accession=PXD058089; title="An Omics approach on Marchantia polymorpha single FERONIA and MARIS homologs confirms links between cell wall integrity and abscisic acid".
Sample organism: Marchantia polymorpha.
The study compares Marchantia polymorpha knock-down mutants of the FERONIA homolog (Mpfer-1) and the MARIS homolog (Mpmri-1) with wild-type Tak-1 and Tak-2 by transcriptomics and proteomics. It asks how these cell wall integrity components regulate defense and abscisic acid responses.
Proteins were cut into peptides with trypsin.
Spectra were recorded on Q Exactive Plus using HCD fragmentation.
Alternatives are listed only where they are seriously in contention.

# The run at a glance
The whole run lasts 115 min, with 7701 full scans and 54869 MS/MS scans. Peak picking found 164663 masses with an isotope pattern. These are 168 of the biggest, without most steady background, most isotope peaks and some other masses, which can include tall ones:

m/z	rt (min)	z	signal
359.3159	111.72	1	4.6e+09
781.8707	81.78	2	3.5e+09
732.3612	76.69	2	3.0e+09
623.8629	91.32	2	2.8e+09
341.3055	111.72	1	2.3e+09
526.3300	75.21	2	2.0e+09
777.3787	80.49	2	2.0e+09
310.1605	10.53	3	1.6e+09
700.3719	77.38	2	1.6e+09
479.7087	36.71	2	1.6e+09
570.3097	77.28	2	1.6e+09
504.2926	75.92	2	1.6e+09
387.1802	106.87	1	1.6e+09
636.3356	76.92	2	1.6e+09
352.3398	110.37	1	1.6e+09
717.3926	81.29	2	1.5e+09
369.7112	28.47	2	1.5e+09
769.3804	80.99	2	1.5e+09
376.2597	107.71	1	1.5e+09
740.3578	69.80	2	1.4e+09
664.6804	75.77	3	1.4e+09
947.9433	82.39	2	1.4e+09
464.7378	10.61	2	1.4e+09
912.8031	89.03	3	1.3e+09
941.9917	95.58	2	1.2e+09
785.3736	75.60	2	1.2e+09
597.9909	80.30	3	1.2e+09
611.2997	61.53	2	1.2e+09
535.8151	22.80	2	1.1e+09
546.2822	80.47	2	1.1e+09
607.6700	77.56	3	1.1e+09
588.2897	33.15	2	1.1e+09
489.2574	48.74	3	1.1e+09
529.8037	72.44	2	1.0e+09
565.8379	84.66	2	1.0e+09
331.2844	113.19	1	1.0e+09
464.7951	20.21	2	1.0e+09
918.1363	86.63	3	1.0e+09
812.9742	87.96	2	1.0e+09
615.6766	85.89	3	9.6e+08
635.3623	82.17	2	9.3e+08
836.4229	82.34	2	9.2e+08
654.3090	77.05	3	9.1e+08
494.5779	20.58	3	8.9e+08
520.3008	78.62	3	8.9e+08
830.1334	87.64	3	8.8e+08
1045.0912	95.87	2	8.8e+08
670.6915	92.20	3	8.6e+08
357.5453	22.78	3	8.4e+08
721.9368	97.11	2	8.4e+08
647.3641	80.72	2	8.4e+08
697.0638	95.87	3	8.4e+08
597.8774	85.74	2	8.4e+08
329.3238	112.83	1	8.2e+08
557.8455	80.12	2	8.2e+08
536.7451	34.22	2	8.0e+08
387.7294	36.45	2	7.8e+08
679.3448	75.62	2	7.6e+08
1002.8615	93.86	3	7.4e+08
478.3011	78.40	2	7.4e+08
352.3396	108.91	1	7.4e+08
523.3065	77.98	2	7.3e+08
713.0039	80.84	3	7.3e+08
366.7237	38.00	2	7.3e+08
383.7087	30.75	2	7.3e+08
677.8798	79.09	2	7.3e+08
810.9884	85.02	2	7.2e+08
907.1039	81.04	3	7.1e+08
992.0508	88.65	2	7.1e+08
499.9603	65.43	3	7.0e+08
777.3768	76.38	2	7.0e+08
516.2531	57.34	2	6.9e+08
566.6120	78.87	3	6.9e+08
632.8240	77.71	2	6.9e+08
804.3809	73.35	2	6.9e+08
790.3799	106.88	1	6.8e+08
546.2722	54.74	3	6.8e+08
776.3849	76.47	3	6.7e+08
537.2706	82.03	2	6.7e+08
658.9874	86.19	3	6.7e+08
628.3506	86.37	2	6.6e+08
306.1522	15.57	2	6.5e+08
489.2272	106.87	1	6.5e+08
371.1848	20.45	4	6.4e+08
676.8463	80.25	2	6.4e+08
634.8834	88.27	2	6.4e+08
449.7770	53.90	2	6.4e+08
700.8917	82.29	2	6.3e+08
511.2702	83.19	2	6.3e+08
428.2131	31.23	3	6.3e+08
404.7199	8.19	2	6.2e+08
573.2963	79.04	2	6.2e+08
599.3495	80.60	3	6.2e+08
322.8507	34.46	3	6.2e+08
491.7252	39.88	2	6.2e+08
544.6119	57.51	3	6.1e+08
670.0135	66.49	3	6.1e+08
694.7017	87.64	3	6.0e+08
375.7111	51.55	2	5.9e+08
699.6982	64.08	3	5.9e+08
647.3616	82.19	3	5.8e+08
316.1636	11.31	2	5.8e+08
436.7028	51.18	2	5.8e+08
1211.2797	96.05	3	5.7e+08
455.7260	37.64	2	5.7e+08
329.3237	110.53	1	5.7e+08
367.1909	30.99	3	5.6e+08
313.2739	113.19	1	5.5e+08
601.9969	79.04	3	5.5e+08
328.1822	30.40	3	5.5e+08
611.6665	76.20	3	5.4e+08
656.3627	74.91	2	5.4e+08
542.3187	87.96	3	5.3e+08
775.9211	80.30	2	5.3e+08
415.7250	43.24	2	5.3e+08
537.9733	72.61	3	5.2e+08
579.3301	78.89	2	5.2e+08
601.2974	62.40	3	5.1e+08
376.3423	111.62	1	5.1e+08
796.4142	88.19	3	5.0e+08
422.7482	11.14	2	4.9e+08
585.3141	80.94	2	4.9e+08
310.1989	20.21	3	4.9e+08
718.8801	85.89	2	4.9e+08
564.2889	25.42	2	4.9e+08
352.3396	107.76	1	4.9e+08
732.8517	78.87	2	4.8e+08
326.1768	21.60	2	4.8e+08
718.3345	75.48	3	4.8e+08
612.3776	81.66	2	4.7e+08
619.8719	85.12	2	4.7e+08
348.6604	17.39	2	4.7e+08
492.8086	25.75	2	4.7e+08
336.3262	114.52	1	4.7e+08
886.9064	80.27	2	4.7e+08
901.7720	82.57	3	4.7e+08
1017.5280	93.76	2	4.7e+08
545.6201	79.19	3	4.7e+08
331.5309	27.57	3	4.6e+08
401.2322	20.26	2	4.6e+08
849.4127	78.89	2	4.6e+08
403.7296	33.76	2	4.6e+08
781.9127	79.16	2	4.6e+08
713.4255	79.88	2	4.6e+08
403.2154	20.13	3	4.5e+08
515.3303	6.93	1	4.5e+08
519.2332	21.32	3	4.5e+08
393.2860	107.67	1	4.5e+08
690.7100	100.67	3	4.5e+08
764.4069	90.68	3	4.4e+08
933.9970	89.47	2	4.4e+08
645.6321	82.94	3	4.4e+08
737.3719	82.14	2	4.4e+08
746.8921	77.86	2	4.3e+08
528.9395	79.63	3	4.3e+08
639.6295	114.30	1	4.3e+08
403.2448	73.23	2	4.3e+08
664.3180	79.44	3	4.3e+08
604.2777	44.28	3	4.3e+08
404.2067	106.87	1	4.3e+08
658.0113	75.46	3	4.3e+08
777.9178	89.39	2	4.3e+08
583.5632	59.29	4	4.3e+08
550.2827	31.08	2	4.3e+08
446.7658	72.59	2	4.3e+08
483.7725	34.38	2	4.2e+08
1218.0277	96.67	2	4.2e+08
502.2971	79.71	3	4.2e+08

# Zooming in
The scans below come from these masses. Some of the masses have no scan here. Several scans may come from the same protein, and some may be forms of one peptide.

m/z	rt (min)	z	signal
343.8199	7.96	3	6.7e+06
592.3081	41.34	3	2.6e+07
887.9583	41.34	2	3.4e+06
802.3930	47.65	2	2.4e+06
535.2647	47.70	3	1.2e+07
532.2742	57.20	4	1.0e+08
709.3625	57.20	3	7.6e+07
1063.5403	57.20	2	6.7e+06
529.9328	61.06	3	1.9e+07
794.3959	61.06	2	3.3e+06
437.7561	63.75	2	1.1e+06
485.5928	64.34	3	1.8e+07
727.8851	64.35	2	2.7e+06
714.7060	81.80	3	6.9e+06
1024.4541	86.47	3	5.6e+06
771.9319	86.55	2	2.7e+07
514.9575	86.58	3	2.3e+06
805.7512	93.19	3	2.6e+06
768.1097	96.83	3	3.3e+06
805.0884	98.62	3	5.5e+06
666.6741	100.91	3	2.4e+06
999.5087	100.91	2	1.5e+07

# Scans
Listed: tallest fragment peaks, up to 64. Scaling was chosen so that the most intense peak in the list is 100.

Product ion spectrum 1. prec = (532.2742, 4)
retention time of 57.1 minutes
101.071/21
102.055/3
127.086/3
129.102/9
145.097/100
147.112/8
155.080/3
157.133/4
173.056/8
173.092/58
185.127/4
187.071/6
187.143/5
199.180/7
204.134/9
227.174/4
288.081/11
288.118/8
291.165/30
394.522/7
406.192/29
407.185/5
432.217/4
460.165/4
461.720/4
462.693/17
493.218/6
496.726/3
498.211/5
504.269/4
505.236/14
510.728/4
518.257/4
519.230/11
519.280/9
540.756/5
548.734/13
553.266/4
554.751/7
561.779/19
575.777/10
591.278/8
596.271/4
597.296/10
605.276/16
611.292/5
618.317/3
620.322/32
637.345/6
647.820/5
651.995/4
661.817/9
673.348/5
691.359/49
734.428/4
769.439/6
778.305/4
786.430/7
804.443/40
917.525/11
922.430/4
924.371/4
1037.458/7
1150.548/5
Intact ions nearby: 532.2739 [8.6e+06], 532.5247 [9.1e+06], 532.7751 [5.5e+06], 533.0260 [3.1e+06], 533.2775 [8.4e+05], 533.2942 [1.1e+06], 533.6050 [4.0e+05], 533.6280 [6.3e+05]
Peptide: TADGDEGGKHQLIIATIDSGK 0.99
Interpreted peaks: 101.071 (imm(Q)) | 102.055 (imm(E)) | 129.102 (y(1)-H2O) | 145.097 (a(2)) | 147.112 (y(1)) | 155.080 (b(2)-H2O) | 157.133 (IA-CO internal) | 173.056 (DG internal) | 173.092 (b(2)) | 185.127 (IA internal) | 187.071 (AD internal) | 199.180 (LI-CO internal) | 204.134 (y(2)) | 227.174 (LI internal) | 288.081 (DGD internal) | 288.118 (b(3)) | 291.165 (y(3)) | 406.192 (y(4)) | 460.165 (b(5)) | 519.280 (y(5)) | 548.734 (b(11)++) | 596.271 (b(12)-H2O++) | 605.276 (b(12)++) | 620.322 (y(6)) | 651.995 (y(19)+++) | 661.817 (b(13)++) | 673.348 (y(7)-H2O) | 691.359 (y(7)) | 769.439 (y(15)++) | 786.430 (y(8)-H2O) | 804.443 (y(8)) | 917.525 (y(9))

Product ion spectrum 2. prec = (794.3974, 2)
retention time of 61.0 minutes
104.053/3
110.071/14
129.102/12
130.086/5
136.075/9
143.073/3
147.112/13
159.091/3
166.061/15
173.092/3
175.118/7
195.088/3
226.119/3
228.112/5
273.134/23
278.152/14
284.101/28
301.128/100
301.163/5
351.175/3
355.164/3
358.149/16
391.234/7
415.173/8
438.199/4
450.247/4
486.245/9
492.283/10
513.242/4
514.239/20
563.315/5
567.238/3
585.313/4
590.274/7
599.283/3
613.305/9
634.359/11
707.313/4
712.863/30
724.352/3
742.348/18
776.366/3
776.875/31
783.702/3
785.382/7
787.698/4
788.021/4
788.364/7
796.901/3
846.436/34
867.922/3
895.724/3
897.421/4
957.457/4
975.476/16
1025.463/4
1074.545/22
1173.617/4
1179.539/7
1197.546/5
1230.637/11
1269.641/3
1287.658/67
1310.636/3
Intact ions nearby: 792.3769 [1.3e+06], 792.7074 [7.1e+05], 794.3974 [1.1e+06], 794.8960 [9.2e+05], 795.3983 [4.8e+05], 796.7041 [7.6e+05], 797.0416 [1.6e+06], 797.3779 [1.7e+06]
Peptide: YHGGVVEPDAATLMK 0.99
Interpreted peaks: 104.053 (imm(M)) | 110.071 (imm(H)) | 129.102 (y(1)-H2O) | 130.086 (y(1)-NH3) | 136.075 (imm(Y)) | 147.112 (y(1)) | 173.092 (AT internal) | 195.088 (HG internal) | 273.134 (a(2)) | 278.152 (y(2)) | 301.128 (b(2)) | 351.175 (HGGV internal) | 358.149 (b(3)) | 391.234 (y(3)) | 415.173 (b(4)) | 486.245 (a(5)) | 492.283 (y(4)) | 513.242 (b(10)++) | 514.239 (b(5)) | 563.315 (y(5)) | 585.313 (a(6)) | 590.274 (b(12)-H2O++) | 599.283 (b(12)++) | 613.305 (b(6)) | 634.359 (y(6)) | 712.863 (y(14)++) | 742.348 (b(7)) | 785.382 (p-H2O++) | 846.436 (y(8)) | 957.457 (y(9)-H2O) | 975.476 (y(9)) | 1025.463 (b(10)) | 1074.545 (y(10)) | 1173.617 (y(11)) | 1179.539 (b(12)-H2O) | 1197.546 (b(12)) | 1230.637 (y(12)) | 1269.641 (y(13)-H2O) | 1287.658 (y(13)) | 1310.636 (b(13))

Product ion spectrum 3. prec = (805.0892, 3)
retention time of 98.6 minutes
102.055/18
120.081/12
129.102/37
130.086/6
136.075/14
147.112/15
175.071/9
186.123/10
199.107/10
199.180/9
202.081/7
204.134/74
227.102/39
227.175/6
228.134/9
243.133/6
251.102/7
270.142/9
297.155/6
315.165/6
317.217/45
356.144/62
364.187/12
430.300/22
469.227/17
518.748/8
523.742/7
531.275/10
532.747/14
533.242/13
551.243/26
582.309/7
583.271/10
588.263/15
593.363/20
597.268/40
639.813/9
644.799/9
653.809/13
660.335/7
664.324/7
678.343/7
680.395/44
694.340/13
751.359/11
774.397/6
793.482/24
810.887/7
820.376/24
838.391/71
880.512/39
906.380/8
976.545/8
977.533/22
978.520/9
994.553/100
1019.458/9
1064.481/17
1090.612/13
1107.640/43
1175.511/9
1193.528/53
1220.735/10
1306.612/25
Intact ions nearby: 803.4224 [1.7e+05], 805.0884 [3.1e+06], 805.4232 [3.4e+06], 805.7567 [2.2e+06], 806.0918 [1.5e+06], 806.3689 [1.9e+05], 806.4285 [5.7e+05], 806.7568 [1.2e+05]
Peptide: SSIKDYGSPEELLNSLSYLLGK 0.99
Interpreted peaks: 102.055 (imm(E)) | 129.102 (y(1)-H2O) | 130.086 (y(1)-NH3) | 136.075 (imm(Y)) | 147.112 (y(1)) | 175.071 (b(2)) | 186.123 (y(2)-H2O) | 199.107 (PE-CO internal) | 199.180 (LL-CO internal) | 202.081 (NS internal) | 204.134 (y(2)) | 227.102 (PE internal) | 227.175 (LL internal) | 228.134 (LN internal) | 243.133 (EL internal) | 251.102 (SY internal) | 270.142 (b(3)-H2O) | 297.155 (LNS-H2O internal) | 315.165 (LNS internal) | 317.217 (y(3)) | 356.144 (PEE internal) | 364.187 (LSY internal) | 430.300 (y(4)) | 469.227 (PEEL internal) | 523.742 (b(10)-H2O++) | 531.275 (b(5)) | 532.747 (b(10)++) | 582.309 (PEELL internal) | 588.263 (b(11)-H2O++) | 593.363 (y(5)) | 597.268 (b(11)++) | 644.799 (b(12)-H2O++) | 653.809 (b(12)++) | 680.395 (y(6)) | 694.340 (b(6)) | 751.359 (b(7)) | 793.482 (y(7)) | 810.887 (b(15)++) | 820.376 (b(8)-H2O) | 838.391 (b(8)) | 880.512 (y(8)) | 976.545 (y(9)-H2O) | 977.533 (y(9)-NH3) | 994.553 (y(9)) | 1064.481 (b(10)) | 1090.612 (y(10)-NH3) | 1107.640 (y(10)) | 1175.511 (b(11)-H2O) | 1193.528 (b(11)) | 1306.612 (b(12))

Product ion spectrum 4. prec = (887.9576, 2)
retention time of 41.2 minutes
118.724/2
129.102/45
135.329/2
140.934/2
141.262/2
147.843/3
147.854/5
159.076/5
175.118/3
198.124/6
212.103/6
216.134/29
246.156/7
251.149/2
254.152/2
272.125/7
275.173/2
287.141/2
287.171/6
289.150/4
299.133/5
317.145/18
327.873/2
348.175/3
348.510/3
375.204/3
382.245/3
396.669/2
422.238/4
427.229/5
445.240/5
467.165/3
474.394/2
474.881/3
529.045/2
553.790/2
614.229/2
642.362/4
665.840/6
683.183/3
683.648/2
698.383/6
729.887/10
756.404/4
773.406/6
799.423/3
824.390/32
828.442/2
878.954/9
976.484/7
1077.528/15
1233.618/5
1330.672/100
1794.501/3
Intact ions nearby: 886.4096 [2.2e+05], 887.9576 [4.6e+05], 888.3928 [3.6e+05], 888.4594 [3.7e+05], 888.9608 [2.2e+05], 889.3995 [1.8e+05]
Peptide: GTASKPGVTGYNPAVEAR 0.99
Interpreted peaks: 159.076 (b(2)) | 175.118 (y(1)) | 198.124 (SK-H2O internal) | 212.103 (b(3)-H2O) | 216.134 (SK internal) | 246.156 (y(2)) | 287.171 (ASK internal) | 289.150 (a(4)) | 299.133 (b(4)-H2O) | 317.145 (b(4)) | 382.245 (KPGV internal) | 427.229 (b(5)-H2O) | 445.240 (b(5)) | 642.362 (y(6)) | 665.840 (y(13)++) | 698.383 (b(8)) | 729.887 (y(14)++) | 756.404 (y(7)) | 773.406 (y(15)++) | 799.423 (b(9)) | 878.954 (p-H2O++) | 976.484 (y(9)) | 1077.528 (y(10)) | 1233.618 (y(12)) | 1330.672 (y(13))

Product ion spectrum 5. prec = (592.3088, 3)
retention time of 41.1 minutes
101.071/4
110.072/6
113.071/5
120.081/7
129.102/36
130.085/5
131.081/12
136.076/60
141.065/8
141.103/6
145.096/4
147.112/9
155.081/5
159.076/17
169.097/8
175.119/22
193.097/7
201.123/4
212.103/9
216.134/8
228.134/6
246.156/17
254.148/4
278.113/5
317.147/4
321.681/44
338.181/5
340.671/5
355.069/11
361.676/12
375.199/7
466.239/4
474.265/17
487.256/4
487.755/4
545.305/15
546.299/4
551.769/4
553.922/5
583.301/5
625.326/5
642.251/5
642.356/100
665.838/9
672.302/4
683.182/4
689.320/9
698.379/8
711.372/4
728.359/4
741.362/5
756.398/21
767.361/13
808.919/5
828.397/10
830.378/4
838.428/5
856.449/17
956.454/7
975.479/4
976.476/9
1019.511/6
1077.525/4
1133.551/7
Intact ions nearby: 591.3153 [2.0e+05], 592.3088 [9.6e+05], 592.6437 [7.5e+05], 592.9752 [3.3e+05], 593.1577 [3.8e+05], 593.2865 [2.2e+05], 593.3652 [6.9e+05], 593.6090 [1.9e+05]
Same neutral mass as scan 4, at another charge and at about the same time. Recurring here: scan 4's b(8), y(1), y(2), y(6), y(7), y(9), y(10) and y(13)++.
Peptide: GTASKPGVTGYNPAVEAR 0.99
Interpreted peaks: 131.081 (a(2)) | 136.076 (imm(Y)) | 141.065 (b(2)-H2O) | 141.103 (PA-CO internal) | 155.081 (PG internal) | 159.076 (b(2)) | 169.097 (PA internal) | 175.119 (y(1)) | 201.123 (VT internal) | 212.103 (b(3)-H2O) | 216.134 (SK internal) | 246.156 (y(2)) | 254.148 (PGV internal) | 278.113 (YN internal) | 317.147 (b(4)) | 321.681 (y(6)++) | 375.199 (y(3)) | 474.265 (y(4)) | 545.305 (y(5)) | 625.326 (y(6)-NH3) | 642.356 (y(6)) | 665.838 (y(13)++) | 698.379 (b(8)) | 756.398 (y(7)) | 808.919 (y(16)++) | 838.428 (b(10)-H2O) | 856.449 (b(10)) | 976.476 (y(9)) | 1019.511 (b(11)) | 1077.525 (y(10)) | 1133.551 (b(12))
Another precursor seems to contribute: INQSFQQYR (2+), giving 228.134 (b(2)) | 338.181 (y(2)) | 466.239 (y(3)) | 741.362 (y(5)) | 828.397 (y(6)) | 956.454 (y(7))

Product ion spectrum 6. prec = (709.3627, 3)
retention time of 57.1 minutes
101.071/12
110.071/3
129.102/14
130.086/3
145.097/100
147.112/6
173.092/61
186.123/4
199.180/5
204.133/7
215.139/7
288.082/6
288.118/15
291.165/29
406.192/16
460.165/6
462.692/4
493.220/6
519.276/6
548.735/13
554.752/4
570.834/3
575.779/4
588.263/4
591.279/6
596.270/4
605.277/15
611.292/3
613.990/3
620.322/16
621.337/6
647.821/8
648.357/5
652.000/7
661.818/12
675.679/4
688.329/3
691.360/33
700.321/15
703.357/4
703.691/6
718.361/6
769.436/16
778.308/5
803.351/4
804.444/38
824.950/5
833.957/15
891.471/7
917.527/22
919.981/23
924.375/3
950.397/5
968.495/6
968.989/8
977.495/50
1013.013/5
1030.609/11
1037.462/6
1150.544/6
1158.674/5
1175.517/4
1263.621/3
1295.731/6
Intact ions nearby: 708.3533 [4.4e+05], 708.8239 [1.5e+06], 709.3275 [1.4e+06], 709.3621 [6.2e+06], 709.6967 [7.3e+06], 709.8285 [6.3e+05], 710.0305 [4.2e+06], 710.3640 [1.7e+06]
Same neutral mass as scan 1, at another charge and at about the same time. Recurring here: that scan's y(4), y(5), y(6), y(7), y(8), y(9), y(15)++ and y(19)+++.
Peptide: TADGDEGGKHQLIIATIDSGK 0.99
Interpreted peaks: 101.071 (imm(Q)) | 110.071 (imm(H)) | 129.102 (y(1)-H2O) | 130.086 (y(1)-NH3) | 145.097 (a(2)) | 147.112 (y(1)) | 173.092 (b(2)) | 186.123 (y(2)-H2O) | 204.133 (y(2)) | 215.139 (TI internal) | 288.082 (DGD internal) | 288.118 (b(3)) | 291.165 (y(3)) | 406.192 (y(4)) | 460.165 (b(5)) | 519.276 (y(5)) | 548.735 (b(11)++) | 570.834 (y(11)-H2O++) | 596.270 (b(12)-H2O++) | 605.277 (b(12)++) | 620.322 (y(6)) | 652.000 (y(19)+++) | 661.818 (b(13)++) | 675.679 (y(20)+++) | 691.360 (y(7)) | 703.357 (p-H2O+++) | 703.691 (p-NH3+++) | 718.361 (b(14)++) | 769.436 (y(15)++) | 804.444 (y(8)) | 824.950 (y(16)-H2O++) | 833.957 (y(16)++) | 891.471 (y(17)++) | 917.527 (y(9)) | 919.981 (y(18)++) | 950.397 (b(10)-H2O) | 968.495 (y(19)-H2O++) | 968.989 (y(19)-NH3++) | 977.495 (y(19)++) | 1013.013 (y(20)++) | 1030.609 (y(10)) | 1158.674 (y(11)) | 1295.731 (y(12))

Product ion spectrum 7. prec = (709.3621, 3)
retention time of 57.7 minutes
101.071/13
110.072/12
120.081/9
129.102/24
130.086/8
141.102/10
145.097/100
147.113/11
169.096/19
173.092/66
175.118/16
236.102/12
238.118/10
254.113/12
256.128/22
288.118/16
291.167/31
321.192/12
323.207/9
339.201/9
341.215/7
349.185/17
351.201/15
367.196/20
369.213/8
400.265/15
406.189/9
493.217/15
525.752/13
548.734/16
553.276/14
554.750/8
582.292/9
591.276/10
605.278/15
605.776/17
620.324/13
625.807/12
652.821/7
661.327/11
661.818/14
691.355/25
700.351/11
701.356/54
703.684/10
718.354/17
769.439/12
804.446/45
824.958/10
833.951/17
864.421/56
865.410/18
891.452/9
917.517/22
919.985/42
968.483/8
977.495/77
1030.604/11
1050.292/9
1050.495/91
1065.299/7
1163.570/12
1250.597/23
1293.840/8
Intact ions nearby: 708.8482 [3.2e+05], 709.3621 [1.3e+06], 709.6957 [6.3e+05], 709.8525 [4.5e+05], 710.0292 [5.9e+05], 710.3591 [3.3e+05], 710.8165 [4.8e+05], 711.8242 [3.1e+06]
The same precursor as scan 6. The peaks in common include scan 6's y(7), y(8), y(9), y(10), y(15)++, y(16)++, y(18)++ and y(19)++.
Peptide: TADGDEGGKHQLIIATIDSGK 0.99
Interpreted peaks: 101.071 (imm(Q)) | 110.072 (imm(H)) | 129.102 (y(1)-H2O) | 130.086 (y(1)-NH3) | 145.097 (a(2)) | 147.113 (y(1)) | 173.092 (b(2)) | 288.118 (b(3)) | 291.167 (y(3)) | 406.189 (y(4)) | 548.734 (b(11)++) | 605.278 (b(12)++) | 605.776 (b(12)++ iso1) | 620.324 (y(6)) | 652.821 (b(13)-H2O++) | 661.818 (b(13)++) | 691.355 (y(7)) | 703.684 (p-NH3+++) | 718.354 (b(14)++) | 769.439 (y(15)++) | 804.446 (y(8)) | 824.958 (y(16)-H2O++) | 833.951 (y(16)++) | 917.517 (y(9)) | 919.985 (y(18)++) | 968.483 (y(19)-H2O++) | 977.495 (y(19)++) | 1030.604 (y(10))

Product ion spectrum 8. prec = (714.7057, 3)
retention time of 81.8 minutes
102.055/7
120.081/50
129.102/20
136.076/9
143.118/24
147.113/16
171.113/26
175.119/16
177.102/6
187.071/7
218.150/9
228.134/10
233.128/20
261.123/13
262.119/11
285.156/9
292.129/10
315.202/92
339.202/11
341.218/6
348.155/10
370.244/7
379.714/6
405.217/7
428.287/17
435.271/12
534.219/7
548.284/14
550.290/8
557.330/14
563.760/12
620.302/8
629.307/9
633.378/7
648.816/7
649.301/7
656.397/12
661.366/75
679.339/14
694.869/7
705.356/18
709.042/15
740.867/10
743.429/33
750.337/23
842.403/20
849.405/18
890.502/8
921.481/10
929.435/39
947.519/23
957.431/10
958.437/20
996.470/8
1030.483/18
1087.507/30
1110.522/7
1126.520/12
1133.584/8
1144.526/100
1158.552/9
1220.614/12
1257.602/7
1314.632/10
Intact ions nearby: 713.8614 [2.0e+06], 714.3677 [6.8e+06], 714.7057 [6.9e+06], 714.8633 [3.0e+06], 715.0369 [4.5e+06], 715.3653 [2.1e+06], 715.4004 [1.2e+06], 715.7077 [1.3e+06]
Peptide: KQSGFIPYSGEGFSVEIPAK picked at isotope +1 0.99
Interpreted peaks: 102.055 (imm(E)) | 120.081 (b(2)-H2O++) | 129.102 (y(1)-H2O) | 136.076 (imm(Y)) | 147.113 (y(1)) | 218.150 (y(2)) | 292.129 (SGF internal) | 315.202 (y(3)) | 348.155 (PYS internal) | 379.714 (b(7)++) | 428.287 (y(4)) | 534.219 (PYSGE internal) | 548.284 (b(5)) | 557.330 (y(5)) | 656.397 (y(6)) | 661.366 (b(6)) | 740.867 (y(14)++) | 743.429 (y(7)) | 890.502 (y(8)) | 921.481 (b(8)) | 947.519 (y(9)) | 1133.584 (y(11)) | 1220.614 (y(12))

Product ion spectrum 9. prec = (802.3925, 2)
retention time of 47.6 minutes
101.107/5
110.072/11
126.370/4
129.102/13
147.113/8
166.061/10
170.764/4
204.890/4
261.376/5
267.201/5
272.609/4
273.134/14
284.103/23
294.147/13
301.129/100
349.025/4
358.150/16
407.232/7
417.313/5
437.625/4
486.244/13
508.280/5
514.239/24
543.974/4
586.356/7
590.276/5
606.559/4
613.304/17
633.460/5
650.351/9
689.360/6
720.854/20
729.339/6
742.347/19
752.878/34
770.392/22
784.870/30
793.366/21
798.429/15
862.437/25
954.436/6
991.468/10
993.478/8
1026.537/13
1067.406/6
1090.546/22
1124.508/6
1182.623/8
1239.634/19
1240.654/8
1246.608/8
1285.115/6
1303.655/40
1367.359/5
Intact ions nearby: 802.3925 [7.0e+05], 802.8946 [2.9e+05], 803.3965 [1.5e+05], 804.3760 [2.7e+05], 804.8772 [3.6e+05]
Relative to scan 2, the neutral mass is about 15.99 Da heavier. Recurring here: that scan's b(2), b(3), b(5), b(6), b(7) and y(1). Shifted by that mass: scan 2's y(2) to 294.147, y(3) to 407.232, y(4) to 508.280, y(6) to 650.351, y(8) to 862.437.
Peptide: YHGGVVEPDAATLM[Oxidation]K 0.99
Interpreted peaks: 101.107 (imm(K)) | 110.072 (imm(H)) | 129.102 (y(1)-H2O) | 147.113 (y(1)) | 273.134 (a(2)) | 294.147 (y(2)) | 301.129 (b(2)) | 358.150 (b(3)) | 407.232 (y(3)) | 486.244 (a(5)) | 508.280 (y(4)) | 514.239 (b(5)) | 586.356 (y(6)-CH4SO) | 590.276 (b(12)-H2O++) | 613.304 (b(6)) | 650.351 (y(6)) | 720.854 (y(14)++) | 729.339 (b(14)++) | 742.347 (b(7)) | 770.392 (p-CH4SO++) | 798.429 (y(8)-CH4SO) | 862.437 (y(8)) | 954.436 (b(9)) | 991.468 (y(9)) | 1026.537 (y(10)-CH4SO) | 1090.546 (y(10)) | 1303.655 (y(13))

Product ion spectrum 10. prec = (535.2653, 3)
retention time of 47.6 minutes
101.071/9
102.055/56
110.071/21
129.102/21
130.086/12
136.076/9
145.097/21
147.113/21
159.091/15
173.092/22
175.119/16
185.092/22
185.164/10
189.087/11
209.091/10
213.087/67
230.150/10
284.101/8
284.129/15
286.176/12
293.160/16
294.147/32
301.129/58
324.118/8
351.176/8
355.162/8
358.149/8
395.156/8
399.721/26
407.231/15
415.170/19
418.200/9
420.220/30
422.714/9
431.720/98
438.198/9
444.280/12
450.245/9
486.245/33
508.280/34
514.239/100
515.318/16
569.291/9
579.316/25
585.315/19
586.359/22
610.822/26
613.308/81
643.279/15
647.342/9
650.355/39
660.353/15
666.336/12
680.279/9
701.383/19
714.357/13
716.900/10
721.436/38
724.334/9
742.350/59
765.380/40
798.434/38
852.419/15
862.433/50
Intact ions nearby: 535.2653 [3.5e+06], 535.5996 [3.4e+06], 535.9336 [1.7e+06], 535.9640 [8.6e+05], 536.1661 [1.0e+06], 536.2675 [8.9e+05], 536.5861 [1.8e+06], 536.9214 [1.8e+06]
The same neutral mass as scan 9, in a different charge state and at about the same time. Shared peaks include that scan's b(6), b(7), y(1), y(2), y(3), y(4), y(6) and y(8).
Peptide: YHGGVVEPDAATLM[Oxidation]K 0.99
Interpreted peaks: 102.055 (imm(E)) | 110.071 (imm(H)) | 129.102 (y(1)-H2O) | 130.086 (y(1)-NH3) | 136.076 (imm(Y)) | 145.097 (AT-CO internal) | 147.113 (y(1)) | 173.092 (AT internal) | 185.092 (PD-CO internal) | 213.087 (PD internal) | 230.150 (y(2)-CH4SO) | 286.176 (ATL internal) | 294.147 (y(2)) | 301.129 (b(2)) | 351.176 (HGGV internal) | 355.162 (PDAA internal) | 358.149 (b(3)) | 399.721 (y(8)-CH4SO++) | 407.231 (y(3)) | 415.170 (b(4)) | 422.714 (y(8)-H2O++) | 431.720 (y(8)++) | 444.280 (y(4)-CH4SO) | 486.245 (a(5)) | 508.280 (y(4)) | 514.239 (b(5)) | 515.318 (y(5)-CH4SO) | 569.291 (PDAATL internal) | 579.316 (y(5)) | 585.315 (a(6)) | 613.308 (b(6)) | 650.355 (y(6)) | 701.383 (y(7)-CH4SO) | 714.357 (a(7)) | 724.334 (b(7)-H2O) | 742.350 (b(7)) | 765.380 (y(7)) | 798.434 (y(8)-CH4SO) | 862.433 (y(8))

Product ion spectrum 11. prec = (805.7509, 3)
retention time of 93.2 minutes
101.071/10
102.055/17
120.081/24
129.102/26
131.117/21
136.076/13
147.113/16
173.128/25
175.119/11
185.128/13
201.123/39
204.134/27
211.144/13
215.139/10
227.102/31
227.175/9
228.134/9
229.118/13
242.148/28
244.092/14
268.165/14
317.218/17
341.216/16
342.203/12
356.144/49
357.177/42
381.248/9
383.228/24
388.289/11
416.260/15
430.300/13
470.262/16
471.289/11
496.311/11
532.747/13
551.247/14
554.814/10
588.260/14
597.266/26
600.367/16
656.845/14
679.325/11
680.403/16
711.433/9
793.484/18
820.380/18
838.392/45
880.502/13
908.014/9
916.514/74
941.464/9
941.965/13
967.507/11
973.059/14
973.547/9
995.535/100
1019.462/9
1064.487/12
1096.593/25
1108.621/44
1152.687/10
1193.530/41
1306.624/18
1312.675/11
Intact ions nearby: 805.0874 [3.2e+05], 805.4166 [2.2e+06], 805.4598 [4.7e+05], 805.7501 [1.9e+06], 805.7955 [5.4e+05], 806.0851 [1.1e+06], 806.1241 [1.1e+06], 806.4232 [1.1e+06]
Peptide: SSIKDYGSPEELLN[Deamidated]SLSYLLGK picked at isotope +1 0.90
Interpreted peaks: 102.055 (imm(E)) | 129.102 (y(1)-H2O) | 136.076 (imm(Y)) | 147.113 (y(1)) | 204.134 (y(2)) | 317.218 (y(3)) | 342.203 (LLN[Deamidated] internal) | 356.144 (PEE internal) | 430.300 (y(4)) | 532.747 (b(10)++) | 554.814 (y(10)++) | 588.260 (b(11)-H2O++) | 597.266 (b(11)++) | 793.484 (y(7)) | 820.380 (b(8)-H2O) | 838.392 (b(8)) | 995.535 (y(9)) | 1064.487 (b(10)) | 1108.621 (y(10)) | 1193.530 (b(11)) | 1306.624 (b(12))

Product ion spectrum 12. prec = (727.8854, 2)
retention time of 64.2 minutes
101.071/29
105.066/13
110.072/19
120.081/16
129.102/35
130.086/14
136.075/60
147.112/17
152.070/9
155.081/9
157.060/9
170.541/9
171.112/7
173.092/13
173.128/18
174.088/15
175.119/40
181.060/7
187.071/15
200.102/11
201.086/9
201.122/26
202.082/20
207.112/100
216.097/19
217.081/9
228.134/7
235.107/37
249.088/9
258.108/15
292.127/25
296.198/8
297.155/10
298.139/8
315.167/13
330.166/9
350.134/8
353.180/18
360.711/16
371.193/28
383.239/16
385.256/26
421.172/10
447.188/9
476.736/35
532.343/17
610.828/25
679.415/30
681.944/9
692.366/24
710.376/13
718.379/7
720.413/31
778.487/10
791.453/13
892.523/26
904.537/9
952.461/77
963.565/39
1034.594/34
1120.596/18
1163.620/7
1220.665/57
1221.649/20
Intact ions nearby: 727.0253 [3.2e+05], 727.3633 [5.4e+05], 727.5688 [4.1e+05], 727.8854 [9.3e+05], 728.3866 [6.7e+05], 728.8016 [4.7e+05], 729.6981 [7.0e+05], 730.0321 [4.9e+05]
Peptide: AYGEAANVFGSLKK 0.99
Interpreted peaks: 120.081 (imm(F)) | 129.102 (y(1)-H2O) | 130.086 (y(1)-NH3) | 136.075 (imm(Y)) | 147.112 (y(1)) | 173.092 (EA-CO internal) | 173.128 (SL-CO internal) | 187.071 (GE internal) | 201.086 (EA internal) | 201.122 (SL internal) | 207.112 (a(2)) | 235.107 (b(2)) | 258.108 (GEA internal) | 292.127 (b(3)) | 350.134 (YGE internal) | 421.172 (b(4)) | 532.343 (y(5)) | 610.828 (y(12)++) | 679.415 (y(6)) | 692.366 (y(13)++) | 778.487 (y(7)) | 892.523 (y(8)) | 963.565 (y(9)) | 1034.594 (y(10)) | 1163.620 (y(11)) | 1220.665 (y(12))

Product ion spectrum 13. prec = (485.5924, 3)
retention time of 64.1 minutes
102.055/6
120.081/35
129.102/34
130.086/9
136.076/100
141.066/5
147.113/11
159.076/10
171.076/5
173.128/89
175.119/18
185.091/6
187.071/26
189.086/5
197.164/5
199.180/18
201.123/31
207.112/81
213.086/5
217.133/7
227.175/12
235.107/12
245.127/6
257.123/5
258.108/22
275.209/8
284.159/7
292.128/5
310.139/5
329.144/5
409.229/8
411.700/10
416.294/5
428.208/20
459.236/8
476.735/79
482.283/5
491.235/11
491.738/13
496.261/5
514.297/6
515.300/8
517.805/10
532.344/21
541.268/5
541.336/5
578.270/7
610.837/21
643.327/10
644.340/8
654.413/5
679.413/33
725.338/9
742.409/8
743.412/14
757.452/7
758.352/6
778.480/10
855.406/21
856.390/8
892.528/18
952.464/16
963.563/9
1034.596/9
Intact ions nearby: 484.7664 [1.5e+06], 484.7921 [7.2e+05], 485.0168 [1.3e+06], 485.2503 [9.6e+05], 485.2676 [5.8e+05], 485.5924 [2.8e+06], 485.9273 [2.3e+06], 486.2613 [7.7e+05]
The same neutral mass as scan 12, in a different charge state and at about the same time. Shared peaks include scan 12's y(1), y(5), y(6), y(7), y(8), y(9), y(10) and y(12)++.
Peptide: AYGEAANVFGSLKK 0.99
Interpreted peaks: 102.055 (imm(E)) | 120.081 (imm(F)) | 129.102 (y(1)-H2O) | 130.086 (y(1)-NH3) | 136.076 (imm(Y)) | 147.113 (y(1)) | 207.112 (a(2)) | 235.107 (b(2)) | 257.123 (AAN internal) | 258.108 (GEA internal) | 275.209 (y(2)) | 292.128 (b(3)) | 329.144 (GEAA internal) | 482.283 (y(9)++) | 517.805 (y(10)++) | 532.344 (y(5)) | 610.837 (y(12)++) | 679.413 (y(6)) | 758.352 (b(8)-H2O) | 778.480 (y(7)) | 892.528 (y(8)) | 963.563 (y(9)) | 1034.596 (y(10))

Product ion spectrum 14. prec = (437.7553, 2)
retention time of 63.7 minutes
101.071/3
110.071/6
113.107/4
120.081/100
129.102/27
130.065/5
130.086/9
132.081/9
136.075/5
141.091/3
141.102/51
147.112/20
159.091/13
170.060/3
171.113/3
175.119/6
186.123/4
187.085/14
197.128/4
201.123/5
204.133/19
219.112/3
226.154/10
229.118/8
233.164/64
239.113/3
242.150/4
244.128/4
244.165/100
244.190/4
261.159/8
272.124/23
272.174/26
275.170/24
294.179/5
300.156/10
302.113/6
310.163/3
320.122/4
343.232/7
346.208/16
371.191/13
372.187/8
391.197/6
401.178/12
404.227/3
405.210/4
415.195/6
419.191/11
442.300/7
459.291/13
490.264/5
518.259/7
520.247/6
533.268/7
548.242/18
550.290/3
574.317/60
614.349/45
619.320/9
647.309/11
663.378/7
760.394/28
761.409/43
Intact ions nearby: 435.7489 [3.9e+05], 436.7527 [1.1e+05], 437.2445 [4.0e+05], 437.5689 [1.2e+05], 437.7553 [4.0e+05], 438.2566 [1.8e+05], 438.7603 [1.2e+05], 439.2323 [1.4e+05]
Peptide: LFEAGLPK 0.70 / something else 0.30
Interpreted peaks: 120.081 (imm(F)) | 129.102 (y(1)-H2O) | 130.086 (y(1)-NH3) | 147.112 (y(1)) | 171.113 (GL internal) | 226.154 (y(2)-H2O) | 233.164 (a(2)) | 242.150 (AGL internal) | 244.165 (y(2)) | 261.159 (b(2)) | 371.191 (EAGL internal) | 372.187 (b(3)-H2O) | 490.264 (a(5)) | 518.259 (b(5)) | 614.349 (y(6)) | 761.409 (y(7))
Another precursor seems to contribute: LWDLAAGK (2+), giving 204.133 (y(2)) | 275.170 (y(3)) | 346.208 (y(4)) | 415.195 (b(3)) | 459.291 (y(5)) | 574.317 (y(6)) | 760.394 (y(7))

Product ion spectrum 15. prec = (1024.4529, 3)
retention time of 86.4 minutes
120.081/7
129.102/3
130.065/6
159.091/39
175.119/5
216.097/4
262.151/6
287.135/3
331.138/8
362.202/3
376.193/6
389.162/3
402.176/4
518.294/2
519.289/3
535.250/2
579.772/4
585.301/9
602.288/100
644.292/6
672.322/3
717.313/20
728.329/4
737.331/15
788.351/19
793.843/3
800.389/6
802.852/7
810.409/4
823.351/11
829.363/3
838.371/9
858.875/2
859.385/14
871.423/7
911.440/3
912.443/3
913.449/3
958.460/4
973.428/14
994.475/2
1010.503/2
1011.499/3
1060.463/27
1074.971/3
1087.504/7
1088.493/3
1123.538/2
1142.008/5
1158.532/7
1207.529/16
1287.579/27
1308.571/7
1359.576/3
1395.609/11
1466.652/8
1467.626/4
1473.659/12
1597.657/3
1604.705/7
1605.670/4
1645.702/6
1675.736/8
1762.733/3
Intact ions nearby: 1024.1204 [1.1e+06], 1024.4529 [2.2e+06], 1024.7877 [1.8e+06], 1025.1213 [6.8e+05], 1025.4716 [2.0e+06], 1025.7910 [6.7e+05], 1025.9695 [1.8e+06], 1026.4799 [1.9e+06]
Peptide: DREALSQASEAEWMASTFSNAADPENSR picked at isotope +1 0.99
Interpreted peaks: 120.081 (imm(F)) | 159.091 (imm(W)) | 175.119 (y(1)) | 216.097 (SQ internal) | 262.151 (y(2)) | 287.135 (SQA internal) | 376.193 (y(3)) | 389.162 (WMA internal) | 535.250 (b(10)-H2O++) | 579.772 (b(11)++) | 585.301 (b(5)) | 602.288 (y(5)) | 644.292 (b(12)++) | 717.313 (y(6)) | 728.329 (b(13)-H2O++) | 737.331 (b(13)++) | 788.351 (y(7)) | 793.843 (b(14)-H2O++) | 800.389 (b(7)) | 802.852 (b(14)++) | 829.363 (b(15)-H2O++) | 838.371 (b(15)++) | 859.385 (y(8)) | 871.423 (b(8)) | 958.460 (b(9)) | 973.428 (y(9)) | 1060.463 (y(10)) | 1087.504 (b(10)) | 1142.008 (b(21)++) | 1158.532 (b(11)) | 1207.529 (y(11)) | 1287.579 (b(12)) | 1308.571 (y(12)) | 1395.609 (y(13)) | 1466.652 (y(14)) | 1473.659 (b(13)) | 1604.705 (b(14)) | 1675.736 (b(15))

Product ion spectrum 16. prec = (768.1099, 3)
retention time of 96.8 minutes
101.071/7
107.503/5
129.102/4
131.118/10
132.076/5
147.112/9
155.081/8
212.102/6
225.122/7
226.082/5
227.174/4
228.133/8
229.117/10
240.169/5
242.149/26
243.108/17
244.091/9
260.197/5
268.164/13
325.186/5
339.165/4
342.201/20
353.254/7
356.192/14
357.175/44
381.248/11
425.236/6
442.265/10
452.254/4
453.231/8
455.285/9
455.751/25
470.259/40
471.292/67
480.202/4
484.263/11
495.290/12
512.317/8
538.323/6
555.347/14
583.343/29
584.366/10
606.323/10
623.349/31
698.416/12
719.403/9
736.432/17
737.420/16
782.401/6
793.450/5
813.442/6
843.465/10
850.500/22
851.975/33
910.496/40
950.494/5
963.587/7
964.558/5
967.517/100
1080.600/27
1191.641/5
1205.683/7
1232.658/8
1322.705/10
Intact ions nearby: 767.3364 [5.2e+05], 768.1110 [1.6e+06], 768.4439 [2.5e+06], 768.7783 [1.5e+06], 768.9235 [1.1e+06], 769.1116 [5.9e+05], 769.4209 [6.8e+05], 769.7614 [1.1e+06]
Peptide: no reliable match

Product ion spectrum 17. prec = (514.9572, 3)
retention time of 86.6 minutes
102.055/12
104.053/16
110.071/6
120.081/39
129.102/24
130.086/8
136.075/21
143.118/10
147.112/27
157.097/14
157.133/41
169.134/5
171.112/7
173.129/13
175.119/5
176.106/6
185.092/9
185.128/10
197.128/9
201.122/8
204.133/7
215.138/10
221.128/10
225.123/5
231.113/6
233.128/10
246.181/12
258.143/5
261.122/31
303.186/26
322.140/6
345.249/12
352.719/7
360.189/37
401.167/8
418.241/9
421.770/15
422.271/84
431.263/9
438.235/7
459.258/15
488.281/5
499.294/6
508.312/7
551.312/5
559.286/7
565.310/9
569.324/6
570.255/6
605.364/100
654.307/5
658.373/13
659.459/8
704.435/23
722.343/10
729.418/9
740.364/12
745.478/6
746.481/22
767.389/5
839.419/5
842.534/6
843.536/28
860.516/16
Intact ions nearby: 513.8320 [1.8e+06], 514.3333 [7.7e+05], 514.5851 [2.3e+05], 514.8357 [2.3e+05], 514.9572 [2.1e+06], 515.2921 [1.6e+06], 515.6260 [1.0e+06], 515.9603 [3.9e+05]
Peptide: FTAYSLGVVPYVVK 0.99
Interpreted peaks: 120.081 (imm(F)) | 129.102 (y(1)-H2O) | 130.086 (y(1)-NH3) | 136.075 (imm(Y)) | 147.112 (y(1)) | 173.129 (y(3)++) | 221.128 (a(2)) | 231.113 (b(2)-H2O) | 246.181 (y(2)) | 258.143 (SLG internal) | 303.186 (y(5)++) | 322.140 (AYS internal) | 345.249 (y(3)) | 352.719 (y(6)++) | 360.189 (VPY internal) | 459.258 (VVPY internal) | 508.312 (y(4)) | 570.255 (b(5)) | 605.364 (y(5)) | 704.435 (y(6)) | 722.343 (b(7)-H2O) | 740.364 (b(7)) | 839.419 (b(8)) | 860.516 (y(8))

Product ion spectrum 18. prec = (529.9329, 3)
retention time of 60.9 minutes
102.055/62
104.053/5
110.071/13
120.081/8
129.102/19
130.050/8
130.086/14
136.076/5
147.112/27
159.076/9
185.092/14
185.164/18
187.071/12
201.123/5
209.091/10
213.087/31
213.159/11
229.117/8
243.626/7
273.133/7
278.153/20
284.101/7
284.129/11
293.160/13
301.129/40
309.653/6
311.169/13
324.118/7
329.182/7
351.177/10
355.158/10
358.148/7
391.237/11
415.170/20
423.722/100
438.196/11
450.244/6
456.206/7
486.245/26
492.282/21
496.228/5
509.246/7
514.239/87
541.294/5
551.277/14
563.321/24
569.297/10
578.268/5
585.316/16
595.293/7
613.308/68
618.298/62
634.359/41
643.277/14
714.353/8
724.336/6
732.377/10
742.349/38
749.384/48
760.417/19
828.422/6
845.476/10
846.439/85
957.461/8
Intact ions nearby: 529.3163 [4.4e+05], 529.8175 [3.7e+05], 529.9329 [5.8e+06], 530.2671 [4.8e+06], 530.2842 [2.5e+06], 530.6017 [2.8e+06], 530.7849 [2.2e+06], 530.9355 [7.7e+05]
Same neutral mass as scan 2, in a different charge state and at about the same time. Shared peaks include scan 2's b(7), y(1), y(2), y(3), y(4), y(5), y(6) and y(8).
Peptide: YHGGVVEPDAATLMK 0.99
Interpreted peaks: 102.055 (imm(E)) | 104.053 (imm(M)) | 110.071 (imm(H)) | 129.102 (y(1)-H2O) | 130.086 (y(1)-NH3) | 136.076 (imm(Y)) | 147.112 (y(1)) | 159.076 (DA-CO internal) | 185.092 (PD-CO internal) | 187.071 (DA internal) | 201.123 (VE-CO internal) | 213.087 (PD internal) | 229.117 (VE internal) | 273.133 (a(2)) | 278.153 (y(2)) | 301.129 (b(2)) | 351.177 (HGGV internal) | 355.158 (PDAA internal) | 358.148 (b(3)) | 391.237 (y(3)) | 415.170 (b(4)) | 423.722 (y(8)++) | 456.206 (PDAAT internal) | 486.245 (a(5)) | 492.282 (y(4)) | 496.228 (b(5)-H2O) | 514.239 (b(5)) | 563.321 (y(5)) | 585.316 (a(6)) | 595.293 (b(6)-H2O) | 613.308 (b(6)) | 634.359 (y(6)) | 714.353 (a(7)) | 724.336 (b(7)-H2O) | 742.349 (b(7)) | 749.384 (y(7)) | 828.422 (y(8)-H2O) | 846.439 (y(8)) | 957.461 (y(9)-H2O)

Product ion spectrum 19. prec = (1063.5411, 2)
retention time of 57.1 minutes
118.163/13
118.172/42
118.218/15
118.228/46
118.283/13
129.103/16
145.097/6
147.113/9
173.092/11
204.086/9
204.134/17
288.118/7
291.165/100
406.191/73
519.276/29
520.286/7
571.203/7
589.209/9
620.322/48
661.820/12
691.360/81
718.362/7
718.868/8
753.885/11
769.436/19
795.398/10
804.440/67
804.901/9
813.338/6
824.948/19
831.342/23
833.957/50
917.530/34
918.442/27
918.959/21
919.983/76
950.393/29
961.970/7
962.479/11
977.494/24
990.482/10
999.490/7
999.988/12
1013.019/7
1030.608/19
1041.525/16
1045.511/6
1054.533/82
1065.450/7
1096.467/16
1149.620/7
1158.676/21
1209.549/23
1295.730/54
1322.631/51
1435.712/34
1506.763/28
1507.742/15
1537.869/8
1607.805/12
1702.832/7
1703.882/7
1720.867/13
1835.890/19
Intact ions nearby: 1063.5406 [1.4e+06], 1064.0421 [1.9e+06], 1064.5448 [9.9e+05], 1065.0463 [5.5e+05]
The same neutral mass as scan 1, in a different charge state and at about the same time. Recurring here: scan 1's y(3), y(4), y(5), y(6), y(7), y(8), y(9) and y(15)++.
Peptide: TADGDEGGKHQLIIATIDSGK 0.99
Interpreted peaks: 129.103 (y(1)-H2O) | 145.097 (a(2)) | 147.113 (y(1)) | 173.092 (b(2)) | 204.134 (y(2)) | 288.118 (b(3)) | 291.165 (y(3)) | 406.191 (y(4)) | 519.276 (y(5)) | 571.203 (b(6)-H2O) | 589.209 (b(6)) | 620.322 (y(6)) | 661.820 (b(13)++) | 691.360 (y(7)) | 718.362 (b(14)++) | 718.868 (b(14)++ iso1) | 753.885 (b(15)++) | 769.436 (y(15)++) | 795.398 (b(16)-H2O++) | 804.440 (y(8)) | 813.338 (b(9)-H2O) | 824.948 (y(16)-H2O++) | 831.342 (b(9)) | 833.957 (y(16)++) | 917.530 (y(9)) | 919.983 (y(18)++) | 950.393 (b(10)-H2O) | 961.970 (b(19)++) | 962.479 (b(19)++ iso1) | 977.494 (y(19)++) | 990.482 (b(20)++) | 1013.019 (y(20)++) | 1030.608 (y(10)) | 1054.533 (p-H2O++) | 1096.467 (b(11)) | 1158.676 (y(11)) | 1209.549 (b(12)) | 1295.730 (y(12)) | 1322.631 (b(13)) | 1435.712 (b(14)) | 1506.763 (b(15)) | 1537.869 (y(15)) | 1607.805 (b(16)) | 1720.867 (b(17)) | 1835.890 (b(18))

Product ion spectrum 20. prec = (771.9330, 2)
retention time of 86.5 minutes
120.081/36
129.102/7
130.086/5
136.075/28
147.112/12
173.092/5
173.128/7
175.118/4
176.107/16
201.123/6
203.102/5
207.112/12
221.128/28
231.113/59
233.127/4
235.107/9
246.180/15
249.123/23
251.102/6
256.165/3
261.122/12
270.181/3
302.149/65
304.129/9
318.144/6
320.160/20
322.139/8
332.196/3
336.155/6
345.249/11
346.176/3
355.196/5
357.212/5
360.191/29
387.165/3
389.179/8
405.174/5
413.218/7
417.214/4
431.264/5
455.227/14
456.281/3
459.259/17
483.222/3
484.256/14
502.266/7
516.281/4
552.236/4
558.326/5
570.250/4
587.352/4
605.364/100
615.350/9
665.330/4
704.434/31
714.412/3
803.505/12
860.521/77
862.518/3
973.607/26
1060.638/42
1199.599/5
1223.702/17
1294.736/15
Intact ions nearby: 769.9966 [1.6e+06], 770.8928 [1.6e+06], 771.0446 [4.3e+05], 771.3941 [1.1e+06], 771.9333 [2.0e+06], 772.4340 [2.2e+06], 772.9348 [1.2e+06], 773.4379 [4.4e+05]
The same neutral mass as scan 17, in a different charge state and at about the same time. Recurring here: that scan's b(5), y(1), y(2), y(3), y(5), y(6) and y(8).
Peptide: FTAYSLGVVPYVVK 0.99
Interpreted peaks: 120.081 (imm(F)) | 129.102 (y(1)-H2O) | 130.086 (y(1)-NH3) | 136.075 (imm(Y)) | 147.112 (y(1)) | 173.092 (TA internal) | 173.128 (SL-CO internal) | 201.123 (SL internal) | 207.112 (AY-CO internal) | 221.128 (a(2)) | 231.113 (b(2)-H2O) | 233.127 (PY-CO internal) | 235.107 (AY internal) | 246.180 (y(2)) | 249.123 (b(2)) | 251.102 (YS internal) | 256.165 (GVV internal) | 261.122 (PY internal) | 270.181 (LGV internal) | 302.149 (b(3)-H2O) | 304.129 (AYS-H2O internal) | 318.144 (TAY-H2O internal) | 320.160 (b(3)) | 322.139 (AYS internal) | 336.155 (TAY internal) | 345.249 (y(3)) | 357.212 (SLGV internal) | 360.191 (VPY internal) | 455.227 (a(4)) | 459.259 (VVPY internal) | 483.222 (b(4)) | 570.250 (b(5)) | 605.364 (y(5)) | 665.330 (b(6)-H2O) | 704.434 (y(6)) | 803.505 (y(7)) | 860.521 (y(8)) | 973.607 (y(9)) | 1060.638 (y(10)) | 1223.702 (y(11)) | 1294.736 (y(12))

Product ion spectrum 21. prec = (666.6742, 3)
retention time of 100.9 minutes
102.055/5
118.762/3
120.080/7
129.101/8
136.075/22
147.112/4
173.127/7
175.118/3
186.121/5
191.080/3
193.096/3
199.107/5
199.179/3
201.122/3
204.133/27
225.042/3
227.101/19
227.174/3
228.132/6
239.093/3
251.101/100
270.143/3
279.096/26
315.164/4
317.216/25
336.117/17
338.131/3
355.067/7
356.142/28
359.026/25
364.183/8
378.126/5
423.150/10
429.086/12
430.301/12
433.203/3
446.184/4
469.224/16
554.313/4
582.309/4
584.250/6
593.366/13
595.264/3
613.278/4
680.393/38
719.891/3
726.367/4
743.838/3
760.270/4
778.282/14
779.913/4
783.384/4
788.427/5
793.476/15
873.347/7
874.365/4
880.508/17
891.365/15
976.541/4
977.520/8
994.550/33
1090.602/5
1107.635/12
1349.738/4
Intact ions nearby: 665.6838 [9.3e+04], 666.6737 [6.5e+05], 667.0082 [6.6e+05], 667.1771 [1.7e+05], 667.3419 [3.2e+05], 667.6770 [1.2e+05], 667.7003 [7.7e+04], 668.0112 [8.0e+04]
Relative to scan 3, this peptide measures about 415.24 Da lighter. Recurring here: scan 3's y(3), y(4), y(5), y(6), y(7), y(8), y(9) and y(10). Shifted by that mass: that scan's b(6) to 279.096 (b(2) here), b(7) to 336.117 (b(3) here), b(8) to 423.150 (b(4) here), b(11) to 778.282 (b(7) here), b(12) to 891.365 (b(8) here).
Peptide: DYGSPEELLNSLSYLLGK 0.99
Interpreted peaks: 102.055 (imm(E)) | 129.101 (y(1)-H2O) | 136.075 (imm(Y)) | 147.112 (y(1)) | 173.127 (SL-CO internal) | 186.121 (y(2)-H2O) | 199.107 (PE-CO internal) | 199.179 (LL-CO internal) | 201.122 (SL internal) | 204.133 (y(2)) | 227.101 (PE internal) | 227.174 (LL internal) | 228.132 (LN internal) | 251.101 (a(2)) | 279.096 (b(2)) | 315.164 (LNS internal) | 317.216 (y(3)) | 336.117 (b(3)) | 338.131 (PEE-H2O internal) | 356.142 (PEE internal) | 364.183 (LSY internal) | 423.150 (b(4)) | 430.301 (y(4)) | 469.224 (PEEL internal) | 582.309 (PEELL internal) | 593.366 (y(5)) | 680.393 (y(6)) | 760.270 (b(7)-H2O) | 778.282 (b(7)) | 779.913 (y(14)-NH3++) | 788.427 (y(14)++) | 793.476 (y(7)) | 880.508 (y(8)) | 891.365 (b(8)) | 976.541 (y(9)-H2O) | 977.520 (y(9)-NH3) | 994.550 (y(9)) | 1090.602 (y(10)-NH3) | 1107.635 (y(10))

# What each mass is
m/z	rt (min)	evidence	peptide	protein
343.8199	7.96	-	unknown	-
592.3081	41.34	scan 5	GTASKPGVTGYNPAVEAR	YchJ-like middle NTF2-like domain-containing protein (A0A176VIF4)
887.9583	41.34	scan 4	GTASKPGVTGYNPAVEAR	YchJ-like middle NTF2-like domain-containing protein (A0A176VIF4)
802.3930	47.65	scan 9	YHGGVVEPDAATLM[Oxidation]K	YchJ-like middle NTF2-like domain-containing protein (A0A176VIF4)
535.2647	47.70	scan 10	YHGGVVEPDAATLM[Oxidation]K	YchJ-like middle NTF2-like domain-containing protein (A0A176VIF4)
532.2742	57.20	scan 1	TADGDEGGKHQLIIATIDSGK	23 kDa subunit of oxygen evolving system of photosystem II (A0A176W0G6)
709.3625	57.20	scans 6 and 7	TADGDEGGKHQLIIATIDSGK	23 kDa subunit of oxygen evolving system of photosystem II (A0A176W0G6)
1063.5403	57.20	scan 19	TADGDEGGKHQLIIATIDSGK	23 kDa subunit of oxygen evolving system of photosystem II (A0A176W0G6)
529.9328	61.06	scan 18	YHGGVVEPDAATLMK	YchJ-like middle NTF2-like domain-containing protein (A0A176VIF4)
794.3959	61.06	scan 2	YHGGVVEPDAATLMK	YchJ-like middle NTF2-like domain-containing protein (A0A176VIF4)
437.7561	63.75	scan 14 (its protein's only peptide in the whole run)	LFEAGLPK (uncertain)	Uncharacterized protein (A0A176VXW4), if the peptide is right (rests on one peptide)
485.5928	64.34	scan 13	AYGEAANVFGSLKK	23 kDa subunit of oxygen evolving system of photosystem II (A0A176W0G6)
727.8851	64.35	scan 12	AYGEAANVFGSLKK	23 kDa subunit of oxygen evolving system of photosystem II (A0A176W0G6)
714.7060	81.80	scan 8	KQSGFIPYSGEGFSVEIPAK picked at isotope +1	23 kDa subunit of oxygen evolving system of photosystem II (A0A176W0G6)
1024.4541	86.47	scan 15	DREALSQASEAEWMASTFSNAADPENSR picked at isotope +1	YchJ-like middle NTF2-like domain-containing protein (A0A176VIF4)
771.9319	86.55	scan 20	FTAYSLGVVPYVVK	YchJ-like middle NTF2-like domain-containing protein (A0A176VIF4)
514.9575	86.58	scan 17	FTAYSLGVVPYVVK	YchJ-like middle NTF2-like domain-containing protein (A0A176VIF4)
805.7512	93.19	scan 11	SSIKDYGSPEELLN[Deamidated]SLSYLLGK picked at isotope +1	23 kDa subunit of oxygen evolving system of photosystem II (A0A176W0G6)
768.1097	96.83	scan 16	unknown	-
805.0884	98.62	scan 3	SSIKDYGSPEELLNSLSYLLGK	23 kDa subunit of oxygen evolving system of photosystem II (A0A176W0G6)
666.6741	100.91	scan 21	DYGSPEELLNSLSYLLGK	23 kDa subunit of oxygen evolving system of photosystem II (A0A176W0G6)
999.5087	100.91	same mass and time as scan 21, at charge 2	DYGSPEELLNSLSYLLGK	23 kDa subunit of oxygen evolving system of photosystem II (A0A176W0G6)

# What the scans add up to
- Scans 1, 3, 6, 7, 8, 11, 12, 13, 19 and 21: 5 peptides of 23 kDa subunit of oxygen evolving system of photosystem II (AXG93_3817s1310, A0A176W0G6). These scans cover residues 87-119, 155-176 and 221-241 of its 272 residues.
- Scans 2, 4, 5, 9, 10, 15, 17, 18 and 20: 4 peptides of YchJ-like middle NTF2-like domain-containing protein (AXG93_154s2140, A0A176VIF4). These scans cover residues 109-123, 126-139, 221-248 and 254-271 of its 284 residues.